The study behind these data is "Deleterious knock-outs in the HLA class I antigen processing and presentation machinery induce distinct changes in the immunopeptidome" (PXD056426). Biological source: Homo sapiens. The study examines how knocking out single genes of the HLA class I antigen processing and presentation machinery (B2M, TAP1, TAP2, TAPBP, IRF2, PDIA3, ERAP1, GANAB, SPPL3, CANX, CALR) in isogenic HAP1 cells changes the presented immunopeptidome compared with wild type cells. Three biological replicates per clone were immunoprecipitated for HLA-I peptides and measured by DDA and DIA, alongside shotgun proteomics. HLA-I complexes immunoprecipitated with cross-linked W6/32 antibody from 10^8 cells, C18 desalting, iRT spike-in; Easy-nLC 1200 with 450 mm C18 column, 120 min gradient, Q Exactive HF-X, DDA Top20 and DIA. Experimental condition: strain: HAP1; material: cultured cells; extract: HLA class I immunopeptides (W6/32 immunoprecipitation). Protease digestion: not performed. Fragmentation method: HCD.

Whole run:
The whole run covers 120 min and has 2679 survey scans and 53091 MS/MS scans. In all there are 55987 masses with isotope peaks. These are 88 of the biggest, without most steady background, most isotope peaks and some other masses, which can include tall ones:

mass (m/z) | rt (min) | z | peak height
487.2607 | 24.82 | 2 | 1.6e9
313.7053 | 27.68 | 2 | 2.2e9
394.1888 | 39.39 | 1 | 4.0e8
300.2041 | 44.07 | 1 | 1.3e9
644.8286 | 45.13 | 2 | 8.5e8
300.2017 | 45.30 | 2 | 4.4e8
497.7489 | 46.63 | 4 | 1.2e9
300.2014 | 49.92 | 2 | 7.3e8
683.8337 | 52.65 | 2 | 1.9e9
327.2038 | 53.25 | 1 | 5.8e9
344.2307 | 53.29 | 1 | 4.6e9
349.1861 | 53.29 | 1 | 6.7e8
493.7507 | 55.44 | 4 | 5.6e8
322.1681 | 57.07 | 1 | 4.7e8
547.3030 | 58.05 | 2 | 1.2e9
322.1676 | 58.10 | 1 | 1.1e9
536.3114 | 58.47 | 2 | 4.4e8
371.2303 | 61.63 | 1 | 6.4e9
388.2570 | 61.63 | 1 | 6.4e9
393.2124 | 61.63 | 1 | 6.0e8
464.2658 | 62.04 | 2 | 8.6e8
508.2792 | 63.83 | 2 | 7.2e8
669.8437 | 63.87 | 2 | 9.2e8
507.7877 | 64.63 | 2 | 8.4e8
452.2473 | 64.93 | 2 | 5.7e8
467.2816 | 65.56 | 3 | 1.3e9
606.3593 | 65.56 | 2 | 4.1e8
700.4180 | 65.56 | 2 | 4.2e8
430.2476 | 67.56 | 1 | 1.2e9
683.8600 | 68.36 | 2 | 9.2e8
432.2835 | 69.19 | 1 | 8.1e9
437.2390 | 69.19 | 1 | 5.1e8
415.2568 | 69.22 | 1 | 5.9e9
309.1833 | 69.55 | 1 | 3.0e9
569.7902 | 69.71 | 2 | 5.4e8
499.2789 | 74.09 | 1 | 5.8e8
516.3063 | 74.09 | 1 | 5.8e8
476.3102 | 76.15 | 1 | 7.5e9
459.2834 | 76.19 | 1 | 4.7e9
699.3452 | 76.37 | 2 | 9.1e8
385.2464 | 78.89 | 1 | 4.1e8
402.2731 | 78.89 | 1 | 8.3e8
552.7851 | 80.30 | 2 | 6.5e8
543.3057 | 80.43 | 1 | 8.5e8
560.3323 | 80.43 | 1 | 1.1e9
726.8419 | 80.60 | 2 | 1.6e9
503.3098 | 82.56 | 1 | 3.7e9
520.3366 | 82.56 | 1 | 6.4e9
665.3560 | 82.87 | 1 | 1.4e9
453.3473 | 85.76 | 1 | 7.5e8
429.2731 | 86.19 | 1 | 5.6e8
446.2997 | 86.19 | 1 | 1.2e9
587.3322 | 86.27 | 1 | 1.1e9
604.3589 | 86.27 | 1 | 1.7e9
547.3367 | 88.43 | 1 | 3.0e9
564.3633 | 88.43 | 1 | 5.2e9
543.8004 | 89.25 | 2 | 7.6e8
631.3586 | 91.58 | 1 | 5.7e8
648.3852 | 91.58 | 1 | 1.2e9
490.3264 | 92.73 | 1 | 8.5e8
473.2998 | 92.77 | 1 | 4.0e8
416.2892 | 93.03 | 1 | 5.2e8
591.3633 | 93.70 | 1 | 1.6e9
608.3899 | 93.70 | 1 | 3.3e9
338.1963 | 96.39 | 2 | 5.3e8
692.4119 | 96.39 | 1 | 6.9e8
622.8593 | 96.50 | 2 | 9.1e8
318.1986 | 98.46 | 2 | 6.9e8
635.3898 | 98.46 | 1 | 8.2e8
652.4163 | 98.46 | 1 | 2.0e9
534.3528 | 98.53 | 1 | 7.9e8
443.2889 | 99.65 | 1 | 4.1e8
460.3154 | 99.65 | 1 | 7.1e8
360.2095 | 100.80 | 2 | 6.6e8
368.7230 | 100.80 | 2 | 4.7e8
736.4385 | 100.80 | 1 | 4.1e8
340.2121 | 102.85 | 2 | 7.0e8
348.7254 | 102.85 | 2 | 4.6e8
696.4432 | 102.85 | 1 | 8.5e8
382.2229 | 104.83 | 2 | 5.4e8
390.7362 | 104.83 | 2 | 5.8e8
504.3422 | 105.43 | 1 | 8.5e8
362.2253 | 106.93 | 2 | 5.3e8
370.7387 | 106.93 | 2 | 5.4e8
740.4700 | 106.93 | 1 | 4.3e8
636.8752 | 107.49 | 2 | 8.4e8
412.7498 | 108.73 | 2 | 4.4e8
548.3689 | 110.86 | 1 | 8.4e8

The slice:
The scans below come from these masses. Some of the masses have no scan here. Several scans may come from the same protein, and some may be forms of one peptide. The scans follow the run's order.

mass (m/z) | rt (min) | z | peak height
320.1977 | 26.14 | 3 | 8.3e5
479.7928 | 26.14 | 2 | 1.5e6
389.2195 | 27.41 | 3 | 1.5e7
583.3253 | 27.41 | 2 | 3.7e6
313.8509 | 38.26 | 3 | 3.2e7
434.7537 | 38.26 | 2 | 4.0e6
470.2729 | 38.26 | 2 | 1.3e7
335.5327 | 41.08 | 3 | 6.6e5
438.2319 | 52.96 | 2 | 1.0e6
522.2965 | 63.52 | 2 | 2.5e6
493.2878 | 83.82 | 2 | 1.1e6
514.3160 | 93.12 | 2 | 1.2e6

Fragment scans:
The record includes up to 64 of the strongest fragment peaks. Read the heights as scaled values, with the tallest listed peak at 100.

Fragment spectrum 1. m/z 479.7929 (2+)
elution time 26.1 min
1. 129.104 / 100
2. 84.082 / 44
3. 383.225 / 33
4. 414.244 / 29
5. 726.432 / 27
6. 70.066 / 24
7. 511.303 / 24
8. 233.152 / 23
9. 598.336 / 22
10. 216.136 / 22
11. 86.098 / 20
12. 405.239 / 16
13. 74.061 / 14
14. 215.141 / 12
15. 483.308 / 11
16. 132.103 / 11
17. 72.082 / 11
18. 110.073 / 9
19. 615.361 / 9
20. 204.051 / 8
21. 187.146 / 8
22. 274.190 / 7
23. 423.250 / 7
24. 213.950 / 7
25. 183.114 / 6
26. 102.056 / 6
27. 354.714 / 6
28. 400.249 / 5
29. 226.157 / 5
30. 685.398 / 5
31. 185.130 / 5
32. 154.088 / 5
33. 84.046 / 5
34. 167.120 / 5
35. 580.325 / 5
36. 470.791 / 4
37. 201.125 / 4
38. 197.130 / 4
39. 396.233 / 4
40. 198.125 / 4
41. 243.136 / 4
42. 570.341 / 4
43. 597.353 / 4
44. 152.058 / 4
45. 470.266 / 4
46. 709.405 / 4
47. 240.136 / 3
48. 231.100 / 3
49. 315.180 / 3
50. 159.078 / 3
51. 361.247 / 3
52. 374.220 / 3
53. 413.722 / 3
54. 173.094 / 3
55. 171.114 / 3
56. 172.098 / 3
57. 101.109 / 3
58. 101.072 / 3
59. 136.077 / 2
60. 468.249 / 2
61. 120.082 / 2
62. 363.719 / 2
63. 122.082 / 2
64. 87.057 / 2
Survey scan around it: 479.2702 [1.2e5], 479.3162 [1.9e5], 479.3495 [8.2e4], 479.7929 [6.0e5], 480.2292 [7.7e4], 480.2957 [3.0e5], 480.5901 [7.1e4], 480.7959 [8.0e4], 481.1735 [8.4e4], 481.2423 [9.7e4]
Annotation: y1 +L = 132.10, y2 +T = 233.15, y3 +K = 361.25, b3 +RSA = 315.18, b5 +PV = 511.30, b6 +S = 598.34, b7 +K = 726.43, b7 2+ = 363.72, b8 2+ +T = 414.24, y2-H2O = 215.14, b6-H2O = 580.33, b7-NH3 = 709.41, b7-H2O 2+ = 354.71, b8-H2O 2+ = 405.24, a5 = 483.31, a6 = 570.34, p-H2O 2+ = 470.79, internal-SA = 159.08, internal-PV = 197.13, internal-SK-H2O = 198.13, internal-SK = 216.14, P immonium = 70.07, V immonium = 72.08, T immonium = 74.06, K-NH3 immonium = 84.08, L/I immonium = 86.10, K immonium = 101.11
Proposed peptide: RSAPVSKTL - 99%
From: C2 domain-containing protein 2 (C2CD2, Q9Y426)

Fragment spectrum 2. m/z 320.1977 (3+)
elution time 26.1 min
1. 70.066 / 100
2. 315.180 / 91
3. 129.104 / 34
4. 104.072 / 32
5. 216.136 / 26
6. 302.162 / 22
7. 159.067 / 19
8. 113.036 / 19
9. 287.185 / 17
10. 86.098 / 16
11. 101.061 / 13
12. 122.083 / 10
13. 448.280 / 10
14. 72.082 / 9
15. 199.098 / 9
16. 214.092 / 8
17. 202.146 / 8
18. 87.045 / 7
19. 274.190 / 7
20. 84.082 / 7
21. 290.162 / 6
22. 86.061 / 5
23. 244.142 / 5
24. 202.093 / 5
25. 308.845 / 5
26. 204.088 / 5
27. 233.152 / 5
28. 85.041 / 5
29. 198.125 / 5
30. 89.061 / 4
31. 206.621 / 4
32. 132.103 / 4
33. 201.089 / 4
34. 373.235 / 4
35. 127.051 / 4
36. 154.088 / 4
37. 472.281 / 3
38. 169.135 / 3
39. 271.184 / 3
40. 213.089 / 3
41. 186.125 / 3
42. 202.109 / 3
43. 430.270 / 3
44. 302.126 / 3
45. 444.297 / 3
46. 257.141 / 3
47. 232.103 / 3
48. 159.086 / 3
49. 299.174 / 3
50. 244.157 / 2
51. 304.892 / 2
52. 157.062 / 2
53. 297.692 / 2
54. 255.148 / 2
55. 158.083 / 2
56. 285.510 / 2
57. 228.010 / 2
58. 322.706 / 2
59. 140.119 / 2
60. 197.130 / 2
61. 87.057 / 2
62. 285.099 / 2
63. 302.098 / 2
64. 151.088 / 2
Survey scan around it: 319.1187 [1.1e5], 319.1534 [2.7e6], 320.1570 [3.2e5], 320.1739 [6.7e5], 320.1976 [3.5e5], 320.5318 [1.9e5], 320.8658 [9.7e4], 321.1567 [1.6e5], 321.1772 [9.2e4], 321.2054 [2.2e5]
Same neutral mass as scan 1, at another charge and at about the same time. Shared peaks include that scan's b3, y1 and y2.
Annotation: y1 +L = 132.10, y2 +T = 233.15, y4 +SK = 448.28, y6 2+ +PV = 322.71, b2 +RS = 244.14, b3 +A = 315.18, b4 2+ +P = 206.62, y4-H2O = 430.27, a3 = 287.19, internal-PV-CO = 169.14, internal-PV = 197.13, internal-SK-H2O = 198.13, internal-SK = 216.14, P immonium = 70.07, V immonium = 72.08, K-NH3 immonium = 84.08, L/I immonium = 86.10
Proposed peptide: RSAPVSKTL - 99%
From: C2 domain-containing protein 2 (C2CD2, Q9Y426)

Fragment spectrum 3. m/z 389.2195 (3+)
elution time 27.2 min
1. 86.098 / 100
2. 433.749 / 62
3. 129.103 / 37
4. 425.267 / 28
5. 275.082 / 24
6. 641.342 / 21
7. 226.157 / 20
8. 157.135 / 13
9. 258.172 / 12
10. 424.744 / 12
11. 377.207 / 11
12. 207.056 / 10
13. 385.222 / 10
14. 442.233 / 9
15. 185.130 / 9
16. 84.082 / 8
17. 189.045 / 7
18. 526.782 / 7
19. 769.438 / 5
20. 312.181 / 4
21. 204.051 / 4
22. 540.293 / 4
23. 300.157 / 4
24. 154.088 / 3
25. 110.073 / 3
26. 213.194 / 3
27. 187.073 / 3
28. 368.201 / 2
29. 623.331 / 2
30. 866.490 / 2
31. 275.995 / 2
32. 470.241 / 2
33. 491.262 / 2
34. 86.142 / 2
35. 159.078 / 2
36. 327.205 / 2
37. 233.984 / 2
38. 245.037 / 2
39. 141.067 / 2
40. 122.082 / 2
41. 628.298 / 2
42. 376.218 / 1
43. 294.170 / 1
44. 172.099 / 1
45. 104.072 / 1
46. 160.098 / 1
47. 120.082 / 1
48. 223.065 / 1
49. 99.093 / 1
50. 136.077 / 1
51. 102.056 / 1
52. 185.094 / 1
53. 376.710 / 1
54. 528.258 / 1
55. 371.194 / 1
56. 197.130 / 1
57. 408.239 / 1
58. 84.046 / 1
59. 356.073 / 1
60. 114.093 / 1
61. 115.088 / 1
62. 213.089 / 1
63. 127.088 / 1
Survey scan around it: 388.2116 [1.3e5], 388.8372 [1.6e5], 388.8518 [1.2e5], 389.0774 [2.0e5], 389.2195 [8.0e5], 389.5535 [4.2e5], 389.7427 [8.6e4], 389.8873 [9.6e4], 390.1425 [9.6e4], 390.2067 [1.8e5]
Annotation: y3 +HRL = 425.27, y4 +D = 540.29, y5 +T = 641.34, y6 +K = 769.44, y6 2+ = 385.22, y7 +P = 866.49, y7 2+ = 433.75, y8 2+ +D = 491.26, y9 2+ +A = 526.78, b2 +IA = 185.13, b3 +D = 300.16, b7 2+ = 371.19, y1-H2O = 114.09, y3-NH3 = 408.24, y5-H2O = 623.33, y6-H2O 2+ = 376.22, y6-NH3 2+ = 376.71, y7-H2O 2+ = 424.74, a2 = 157.14, internal-AD-CO = 159.08, internal-DP-CO = 185.09, internal-AD = 187.07, internal-DP = 213.09, internal-PK = 226.16, internal-HR = 294.17, internal-PKT = 327.21, internal-DPKT = 442.23, K-NH3 immonium = 84.08, L/I immonium = 86.10, H immonium = 110.07
Proposed peptide: IADPKTDHRL - 99%
From: RNA transcription, translation and transport factor protein (RTRAF, Q9Y224)

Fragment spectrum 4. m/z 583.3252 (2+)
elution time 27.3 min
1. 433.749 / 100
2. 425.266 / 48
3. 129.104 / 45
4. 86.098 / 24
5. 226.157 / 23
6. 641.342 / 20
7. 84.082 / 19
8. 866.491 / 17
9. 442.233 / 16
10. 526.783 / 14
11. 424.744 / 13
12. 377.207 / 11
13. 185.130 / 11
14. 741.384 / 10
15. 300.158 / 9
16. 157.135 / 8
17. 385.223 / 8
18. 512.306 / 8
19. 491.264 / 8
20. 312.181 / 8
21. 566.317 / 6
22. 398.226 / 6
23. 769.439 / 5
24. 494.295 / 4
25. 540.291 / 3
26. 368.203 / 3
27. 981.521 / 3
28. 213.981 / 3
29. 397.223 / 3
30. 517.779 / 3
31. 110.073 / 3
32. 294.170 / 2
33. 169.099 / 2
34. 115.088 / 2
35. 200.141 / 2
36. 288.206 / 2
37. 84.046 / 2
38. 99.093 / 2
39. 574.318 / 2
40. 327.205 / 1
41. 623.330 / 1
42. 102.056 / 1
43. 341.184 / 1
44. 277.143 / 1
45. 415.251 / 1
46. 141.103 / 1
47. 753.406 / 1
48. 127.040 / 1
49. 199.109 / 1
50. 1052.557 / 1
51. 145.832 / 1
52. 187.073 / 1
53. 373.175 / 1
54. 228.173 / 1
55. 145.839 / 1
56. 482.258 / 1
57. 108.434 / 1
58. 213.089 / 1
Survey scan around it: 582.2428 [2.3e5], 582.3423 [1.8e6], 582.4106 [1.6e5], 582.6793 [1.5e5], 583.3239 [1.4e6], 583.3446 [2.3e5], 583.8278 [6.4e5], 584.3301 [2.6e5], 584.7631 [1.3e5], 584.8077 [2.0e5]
The same neutral mass as scan 3, at another charge and at about the same time. Shared peaks include scan 3's y4, y5, y6, y6 2+, y7, y7 2+, y8 2+ and y9 2+.
Annotation: y2 +RL = 288.21, y3 +H = 425.27, y4 +D = 540.29, y5 +T = 641.34, y6 +K = 769.44, y6 2+ = 385.22, y7 +P = 866.49, y7 2+ = 433.75, y8 +D = 981.52, y8 2+ = 491.26, y9 +A = 1052.56, y9 2+ = 526.78, b2 +IA = 185.13, b3 +D = 300.16, b7 = 741.38, b9 2+ +HR = 517.78, y5-H2O = 623.33, y7-H2O 2+ = 424.74, y8-H2O 2+ = 482.26, a2 = 157.14, p-H2O 2+ = 574.32, internal-AD = 187.07, internal-DP = 213.09, internal-PK = 226.16, internal-HR = 294.17, internal-PKT = 327.21, internal-DPK = 341.18, internal-DPKT = 442.23, K-NH3 immonium = 84.08, L/I immonium = 86.10, H immonium = 110.07
Proposed peptide: IADPKTDHRL - 99%
From: RNA transcription, translation and transport factor protein (RTRAF, Q9Y224)

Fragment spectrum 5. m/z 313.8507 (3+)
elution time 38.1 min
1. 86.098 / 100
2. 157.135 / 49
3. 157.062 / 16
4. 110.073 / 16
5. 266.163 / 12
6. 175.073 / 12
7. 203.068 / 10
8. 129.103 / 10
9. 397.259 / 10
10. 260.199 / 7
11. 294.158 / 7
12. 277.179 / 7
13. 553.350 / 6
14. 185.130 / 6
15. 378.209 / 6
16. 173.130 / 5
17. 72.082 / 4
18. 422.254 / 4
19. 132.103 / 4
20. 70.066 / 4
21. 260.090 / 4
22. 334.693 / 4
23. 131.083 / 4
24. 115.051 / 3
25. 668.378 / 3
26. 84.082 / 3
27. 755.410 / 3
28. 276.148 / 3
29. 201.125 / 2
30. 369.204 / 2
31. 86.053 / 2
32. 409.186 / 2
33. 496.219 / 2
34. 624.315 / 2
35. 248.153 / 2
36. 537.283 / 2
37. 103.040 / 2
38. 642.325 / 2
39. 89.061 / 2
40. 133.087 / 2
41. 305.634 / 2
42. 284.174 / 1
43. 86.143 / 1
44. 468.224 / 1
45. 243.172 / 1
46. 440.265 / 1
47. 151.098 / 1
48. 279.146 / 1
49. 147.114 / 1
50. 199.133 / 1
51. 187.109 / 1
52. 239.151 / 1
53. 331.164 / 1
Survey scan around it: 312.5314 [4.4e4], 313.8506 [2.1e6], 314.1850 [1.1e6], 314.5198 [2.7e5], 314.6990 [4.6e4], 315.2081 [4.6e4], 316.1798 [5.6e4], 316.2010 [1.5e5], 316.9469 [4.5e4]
Annotation: y1 +I = 132.10, y2 +K = 260.20, y3 +H = 397.26, y3 2+ = 199.13, y5 +GV = 553.35, y5 2+ = 277.18, y6 +D = 668.38, y6 2+ = 334.69, y7 +S = 755.41, y7 2+ = 378.21, b2 +AL = 185.13, y2-NH3 = 243.17, y7-H2O 2+ = 369.20, a2 = 157.14, internal-LS-CO = 173.13, internal-SD-CO = 175.07, internal-LS = 201.13, internal-SD = 203.07, internal-SDG = 260.09, internal-HK = 266.16, internal-GVH = 294.16, internal-DGVH = 409.19, internal-GVHK = 422.25, V immonium = 72.08, K-NH3 immonium = 84.08, L/I immonium = 86.10, H immonium = 110.07
Proposed peptide: ALSDGVHKI - 99%
From: Fas apoptotic inhibitory molecule 1 (FAIM, Q9NVQ4)

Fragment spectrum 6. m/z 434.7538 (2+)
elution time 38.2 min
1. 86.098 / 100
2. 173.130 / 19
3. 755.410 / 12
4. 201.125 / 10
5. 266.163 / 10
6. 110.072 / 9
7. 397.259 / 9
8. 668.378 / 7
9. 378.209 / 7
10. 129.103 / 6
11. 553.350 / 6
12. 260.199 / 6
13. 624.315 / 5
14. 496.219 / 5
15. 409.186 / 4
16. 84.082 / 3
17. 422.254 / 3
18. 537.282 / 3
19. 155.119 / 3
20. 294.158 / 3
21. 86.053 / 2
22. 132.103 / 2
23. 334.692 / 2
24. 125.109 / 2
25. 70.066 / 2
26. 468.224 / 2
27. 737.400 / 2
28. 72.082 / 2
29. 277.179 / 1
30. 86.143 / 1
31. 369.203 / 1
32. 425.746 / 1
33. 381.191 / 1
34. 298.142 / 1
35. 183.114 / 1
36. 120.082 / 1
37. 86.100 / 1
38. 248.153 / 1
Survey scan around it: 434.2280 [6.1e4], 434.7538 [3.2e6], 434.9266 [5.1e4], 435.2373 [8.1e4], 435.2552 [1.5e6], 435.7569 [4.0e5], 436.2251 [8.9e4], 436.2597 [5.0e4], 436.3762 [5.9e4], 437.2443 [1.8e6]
Against scan 5, this peptide measures about 71.04 Da lighter. Shared peaks include scan 5's y2, y3, y5, y5 2+, y6, y6 2+, y7 and y7 2+.
Annotation: y1 +I = 132.10, y2 +K = 260.20, y3 +H = 397.26, y5 +GV = 553.35, y5 2+ = 277.18, y6 +D = 668.38, y6 2+ = 334.69, y7 +S = 755.41, y7 2+ = 378.21, b2 +LS = 201.13, b7 = 737.40, b7 2+ = 369.20, b2-H2O = 183.11, b3-H2O = 298.14, a2 = 173.13, p-H2O 2+ = 425.75, internal-HK = 266.16, internal-GVH = 294.16, internal-DGVH = 409.19, internal-GVHK = 422.25, V immonium = 72.08, K-NH3 immonium = 84.08, L/I immonium = 86.10, H immonium = 110.07
Proposed peptide: LSDGVHKI - 99%
From: Fas apoptotic inhibitory molecule 1 (FAIM, Q9NVQ4)

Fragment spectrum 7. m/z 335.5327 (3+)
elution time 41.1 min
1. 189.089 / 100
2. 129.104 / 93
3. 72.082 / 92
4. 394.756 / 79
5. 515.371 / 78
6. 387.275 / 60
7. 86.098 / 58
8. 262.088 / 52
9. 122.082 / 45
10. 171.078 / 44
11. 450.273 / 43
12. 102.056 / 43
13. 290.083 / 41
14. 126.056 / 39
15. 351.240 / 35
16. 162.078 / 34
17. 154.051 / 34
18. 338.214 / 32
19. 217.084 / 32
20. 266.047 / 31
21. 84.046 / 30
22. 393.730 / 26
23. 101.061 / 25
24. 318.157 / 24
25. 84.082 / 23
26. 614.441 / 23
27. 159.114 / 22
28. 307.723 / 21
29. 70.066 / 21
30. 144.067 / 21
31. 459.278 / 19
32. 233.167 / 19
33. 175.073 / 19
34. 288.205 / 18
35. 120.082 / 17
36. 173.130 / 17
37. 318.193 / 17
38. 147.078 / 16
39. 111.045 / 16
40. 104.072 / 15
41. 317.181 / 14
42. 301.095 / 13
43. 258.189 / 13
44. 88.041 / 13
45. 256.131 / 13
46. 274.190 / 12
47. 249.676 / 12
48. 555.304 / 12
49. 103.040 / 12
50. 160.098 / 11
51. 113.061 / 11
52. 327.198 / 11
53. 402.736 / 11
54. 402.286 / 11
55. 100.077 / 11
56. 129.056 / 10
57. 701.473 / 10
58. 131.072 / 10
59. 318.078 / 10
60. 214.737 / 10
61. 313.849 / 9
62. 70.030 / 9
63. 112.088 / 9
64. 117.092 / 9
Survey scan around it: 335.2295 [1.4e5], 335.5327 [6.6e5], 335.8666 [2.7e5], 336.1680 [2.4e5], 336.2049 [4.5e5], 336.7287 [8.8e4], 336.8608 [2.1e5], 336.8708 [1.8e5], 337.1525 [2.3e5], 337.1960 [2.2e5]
Annotation: y2 +RL = 288.21, y3 +V = 387.28, y4 +K = 515.37, y4 2+ = 258.19, y5 +V = 614.44, y5 2+ = 307.72, y6 +S = 701.47, y6 2+ = 351.24, y7 2+ +S = 394.76, y8 2+ +E = 459.28, b2 +SE = 217.08, y4-NH3 2+ = 249.68, y8-H2O 2+ = 450.27, a2 = 189.09, V immonium = 72.08, E-H2O immonium = 84.05, K-NH3 immonium = 84.08, L/I immonium = 86.10, E immonium = 102.06, R-NH3 immonium = 112.09
Proposed peptide: SESSVKVRL - 99%
From: Armadillo repeat-containing protein 8 (ARMC8, Q8IUR7)

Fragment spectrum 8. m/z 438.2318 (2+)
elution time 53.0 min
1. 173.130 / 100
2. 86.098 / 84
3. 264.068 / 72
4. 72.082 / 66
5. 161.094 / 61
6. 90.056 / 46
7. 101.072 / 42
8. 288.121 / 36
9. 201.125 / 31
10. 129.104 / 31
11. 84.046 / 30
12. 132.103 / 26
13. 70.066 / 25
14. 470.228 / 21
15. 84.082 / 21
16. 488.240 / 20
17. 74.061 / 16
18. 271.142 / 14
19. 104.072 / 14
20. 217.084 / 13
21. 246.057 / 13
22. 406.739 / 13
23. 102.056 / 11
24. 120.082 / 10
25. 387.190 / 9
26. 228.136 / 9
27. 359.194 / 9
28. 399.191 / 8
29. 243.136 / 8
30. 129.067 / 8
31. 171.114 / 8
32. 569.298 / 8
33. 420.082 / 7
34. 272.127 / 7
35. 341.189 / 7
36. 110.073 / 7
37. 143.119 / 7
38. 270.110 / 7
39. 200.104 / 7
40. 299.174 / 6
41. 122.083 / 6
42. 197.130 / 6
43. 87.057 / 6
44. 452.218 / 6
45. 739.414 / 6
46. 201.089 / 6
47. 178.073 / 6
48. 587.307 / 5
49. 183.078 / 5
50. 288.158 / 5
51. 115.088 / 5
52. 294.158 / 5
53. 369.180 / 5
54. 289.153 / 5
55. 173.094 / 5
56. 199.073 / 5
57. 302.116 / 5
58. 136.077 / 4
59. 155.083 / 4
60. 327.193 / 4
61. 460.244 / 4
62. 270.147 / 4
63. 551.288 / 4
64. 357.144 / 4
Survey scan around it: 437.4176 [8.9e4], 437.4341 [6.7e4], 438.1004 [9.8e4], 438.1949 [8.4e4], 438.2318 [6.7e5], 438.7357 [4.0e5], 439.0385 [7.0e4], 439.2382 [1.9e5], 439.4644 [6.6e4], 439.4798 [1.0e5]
Annotation: y1 +A = 90.06, y2 +A = 161.09, y3 +Q = 289.15, b2 +IS = 201.13, b4 +EG = 387.19, b5 +T = 488.24, b6 +V = 587.31, y3-H2O = 271.14, y3-NH3 = 272.13, b4-H2O = 369.18, b5-H2O = 470.23, b6-H2O = 569.30, a2 = 173.13, a4 = 359.19, a5 = 460.24, internal-SE-H2O = 199.07, internal-QA = 200.10, internal-SE = 217.08, internal-VQ = 228.14, internal-EGT-H2O = 270.11, internal-EGT = 288.12, internal-VQA = 299.17, V immonium = 72.08, T immonium = 74.06, E-H2O immonium = 84.05, L/I immonium = 86.10, Q immonium = 101.07, E immonium = 102.06
Proposed peptide: ISEGTVQAA - 60%; else SLSEAVQAA - 30%
More than one sequence is compatible with the scan.

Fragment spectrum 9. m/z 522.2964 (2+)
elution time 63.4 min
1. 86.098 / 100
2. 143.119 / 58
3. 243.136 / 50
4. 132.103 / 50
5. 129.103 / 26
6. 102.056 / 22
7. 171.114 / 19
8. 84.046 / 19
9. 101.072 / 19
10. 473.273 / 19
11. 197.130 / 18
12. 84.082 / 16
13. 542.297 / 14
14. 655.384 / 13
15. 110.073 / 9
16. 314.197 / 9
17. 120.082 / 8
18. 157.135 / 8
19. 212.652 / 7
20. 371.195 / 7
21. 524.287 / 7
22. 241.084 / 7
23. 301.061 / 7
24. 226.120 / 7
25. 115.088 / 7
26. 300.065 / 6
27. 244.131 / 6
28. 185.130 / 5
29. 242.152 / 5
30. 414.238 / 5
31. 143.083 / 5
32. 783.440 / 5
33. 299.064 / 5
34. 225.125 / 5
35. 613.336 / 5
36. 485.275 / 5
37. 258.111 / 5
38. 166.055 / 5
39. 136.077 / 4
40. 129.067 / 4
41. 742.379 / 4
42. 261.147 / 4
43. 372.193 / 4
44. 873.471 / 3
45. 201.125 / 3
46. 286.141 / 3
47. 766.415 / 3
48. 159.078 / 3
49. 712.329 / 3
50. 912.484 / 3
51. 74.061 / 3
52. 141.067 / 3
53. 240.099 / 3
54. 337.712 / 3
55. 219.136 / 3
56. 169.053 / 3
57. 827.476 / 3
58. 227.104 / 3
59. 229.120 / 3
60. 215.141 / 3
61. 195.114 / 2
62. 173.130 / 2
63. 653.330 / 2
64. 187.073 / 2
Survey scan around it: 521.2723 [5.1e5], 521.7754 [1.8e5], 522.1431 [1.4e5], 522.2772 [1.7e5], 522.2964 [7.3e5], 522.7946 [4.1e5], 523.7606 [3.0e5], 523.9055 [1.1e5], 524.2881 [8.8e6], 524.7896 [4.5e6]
Annotation: y1 +L = 132.10, y2 +E = 261.15, y7 = 873.47, b2 +GL = 171.11, b3 +D = 286.14, b4 +K = 414.24, b5 +Q = 542.30, b6 +I = 655.38, b7 +Q = 783.44, b8 +E = 912.48, y2-H2O = 243.14, y3-H2O = 371.20, b5-H2O = 524.29, b7-NH3 = 766.42, a2 = 143.12, internal-LD-CO = 201.13, internal-LD = 229.12, internal-QE-H2O = 240.10, internal-QI = 242.15, internal-DK = 244.13, internal-QE = 258.11, internal-DKQ = 372.19, internal-LDKQ = 485.28, E-H2O immonium = 84.05, K-NH3 immonium = 84.08, L/I immonium = 86.10, Q immonium = 101.07, E immonium = 102.06
Proposed peptide: GLDKQIQEL - 98%
From: 26S proteasome regulatory subunit 6A (PSMC3, P17980)

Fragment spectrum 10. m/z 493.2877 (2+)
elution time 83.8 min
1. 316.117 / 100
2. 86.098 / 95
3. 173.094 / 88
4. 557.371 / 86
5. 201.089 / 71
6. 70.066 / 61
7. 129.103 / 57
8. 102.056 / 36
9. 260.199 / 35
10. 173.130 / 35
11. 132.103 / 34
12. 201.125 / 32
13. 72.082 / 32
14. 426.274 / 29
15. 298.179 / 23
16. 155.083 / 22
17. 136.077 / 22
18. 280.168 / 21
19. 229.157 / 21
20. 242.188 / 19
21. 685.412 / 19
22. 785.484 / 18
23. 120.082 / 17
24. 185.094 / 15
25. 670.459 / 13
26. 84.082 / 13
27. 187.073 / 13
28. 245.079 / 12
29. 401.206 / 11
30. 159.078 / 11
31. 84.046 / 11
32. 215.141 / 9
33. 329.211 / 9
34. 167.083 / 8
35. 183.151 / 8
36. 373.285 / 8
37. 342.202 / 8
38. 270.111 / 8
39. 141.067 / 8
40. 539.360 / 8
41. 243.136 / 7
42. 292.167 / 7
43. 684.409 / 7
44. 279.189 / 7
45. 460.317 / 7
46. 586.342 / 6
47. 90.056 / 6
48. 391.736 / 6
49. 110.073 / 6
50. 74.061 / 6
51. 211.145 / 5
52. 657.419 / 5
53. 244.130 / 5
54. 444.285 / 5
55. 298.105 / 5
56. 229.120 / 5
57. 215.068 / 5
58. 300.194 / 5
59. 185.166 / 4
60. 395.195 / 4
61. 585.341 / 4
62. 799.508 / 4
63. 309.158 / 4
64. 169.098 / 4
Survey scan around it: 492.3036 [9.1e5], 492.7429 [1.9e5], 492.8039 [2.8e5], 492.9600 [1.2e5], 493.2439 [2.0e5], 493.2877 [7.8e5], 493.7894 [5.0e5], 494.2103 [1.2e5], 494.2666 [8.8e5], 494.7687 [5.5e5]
Annotation: y1 +L = 132.10, y2 +K = 260.20, y3 +L = 373.29, y4 +S = 460.32, y5 +P = 557.37, y5 2+ = 279.19, y6 +I = 670.46, y7 +D = 785.48, b2 +AE = 201.09, b3 +D = 316.12, y2-H2O = 242.19, y5-H2O = 539.36, b3-H2O = 298.11, a2 = 173.09, internal-PS-H2O = 167.08, internal-SL-CO = 173.13, internal-IP-CO = 183.15, internal-PS = 185.09, internal-SL = 201.13, internal-IP = 211.15, internal-DI = 229.12, internal-ED = 245.08, internal-IPS-H2O = 280.17, internal-IPS = 298.18, internal-PSLK = 426.27, P immonium = 70.07, E-H2O immonium = 84.05, K-NH3 immonium = 84.08, L/I immonium = 86.10, E immonium = 102.06
Proposed peptide: AEDIPSLKL - 99%
From: Proline-rich protein 12 (PRR12, Q9ULL5)

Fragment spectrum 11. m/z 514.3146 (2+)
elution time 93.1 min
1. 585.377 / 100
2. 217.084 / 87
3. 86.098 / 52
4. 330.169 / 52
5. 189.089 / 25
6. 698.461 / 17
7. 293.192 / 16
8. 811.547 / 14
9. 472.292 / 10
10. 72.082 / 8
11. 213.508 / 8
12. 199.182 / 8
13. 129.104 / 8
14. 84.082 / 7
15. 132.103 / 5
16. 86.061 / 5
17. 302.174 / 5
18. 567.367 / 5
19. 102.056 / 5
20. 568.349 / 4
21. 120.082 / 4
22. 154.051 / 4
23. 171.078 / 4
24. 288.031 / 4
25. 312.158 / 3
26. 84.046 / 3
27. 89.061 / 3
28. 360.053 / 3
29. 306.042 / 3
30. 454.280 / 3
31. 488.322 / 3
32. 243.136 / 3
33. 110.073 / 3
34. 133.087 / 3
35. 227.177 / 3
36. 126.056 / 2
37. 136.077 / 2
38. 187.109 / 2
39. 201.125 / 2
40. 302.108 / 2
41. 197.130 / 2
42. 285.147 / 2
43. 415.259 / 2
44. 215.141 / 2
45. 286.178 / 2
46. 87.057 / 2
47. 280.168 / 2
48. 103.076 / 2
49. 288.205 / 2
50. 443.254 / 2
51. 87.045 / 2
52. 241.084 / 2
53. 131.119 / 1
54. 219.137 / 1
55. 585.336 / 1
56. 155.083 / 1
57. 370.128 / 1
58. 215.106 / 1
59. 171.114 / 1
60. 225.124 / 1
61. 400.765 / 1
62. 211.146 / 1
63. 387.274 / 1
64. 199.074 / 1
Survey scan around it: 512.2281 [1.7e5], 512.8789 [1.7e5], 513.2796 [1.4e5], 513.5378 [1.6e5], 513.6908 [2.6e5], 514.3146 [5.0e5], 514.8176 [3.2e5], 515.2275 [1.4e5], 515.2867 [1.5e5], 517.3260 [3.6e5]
Annotation: y1 +L = 132.10, y2 +R = 288.21, y3 +V = 387.27, y4 +T = 488.32, y5 +P = 585.38, y5 2+ = 293.19, y6 +L = 698.46, y7 +L = 811.55, b2 +SE = 217.08, b3 +L = 330.17, b4 +L = 443.25, y5-H2O = 567.37, y5-NH3 = 568.35, b2-H2O = 199.07, b3-H2O = 312.16, a2 = 189.09, a3 = 302.17, a4 = 415.26, internal-LL-CO = 199.18, internal-TV = 201.13, internal-LP = 211.15, internal-EL-CO = 215.14, internal-EL-H2O = 225.12, internal-LL = 227.18, internal-EL = 243.14, internal-PTVR = 454.28, V immonium = 72.08, E-H2O immonium = 84.05, L/I immonium = 86.10, E immonium = 102.06
Proposed peptide: SELLPTVRL - 99%
From: Multifunctional protein CAD (CAD, P27708)

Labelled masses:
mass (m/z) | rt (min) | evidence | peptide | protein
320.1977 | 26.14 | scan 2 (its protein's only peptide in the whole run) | RSAPVSKTL | C2CD2 (rests on one peptide)
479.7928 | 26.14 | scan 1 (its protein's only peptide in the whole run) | RSAPVSKTL | C2CD2 (rests on one peptide)
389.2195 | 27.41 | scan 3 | IADPKTDHRL | RTRAF
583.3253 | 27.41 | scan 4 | IADPKTDHRL | RTRAF
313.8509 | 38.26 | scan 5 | ALSDGVHKI | FAIM
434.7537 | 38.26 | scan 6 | LSDGVHKI | FAIM
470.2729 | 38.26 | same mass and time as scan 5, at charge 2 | ALSDGVHKI | FAIM
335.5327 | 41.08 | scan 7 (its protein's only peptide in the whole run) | SESSVKVRL | ARMC8 (rests on one peptide)
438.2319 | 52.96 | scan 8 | ISEGTVQAA (uncertain) | -
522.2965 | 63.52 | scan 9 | GLDKQIQEL | PSMC3
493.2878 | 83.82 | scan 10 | AEDIPSLKL | PRR12
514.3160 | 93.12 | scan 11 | SELLPTVRL | CAD

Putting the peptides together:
- Scans 5 and 6: 2 peptides of Fas apoptotic inhibitory molecule 1 (FAIM, Q9NVQ4). These scans cover residues 11-19 of its 179 residues.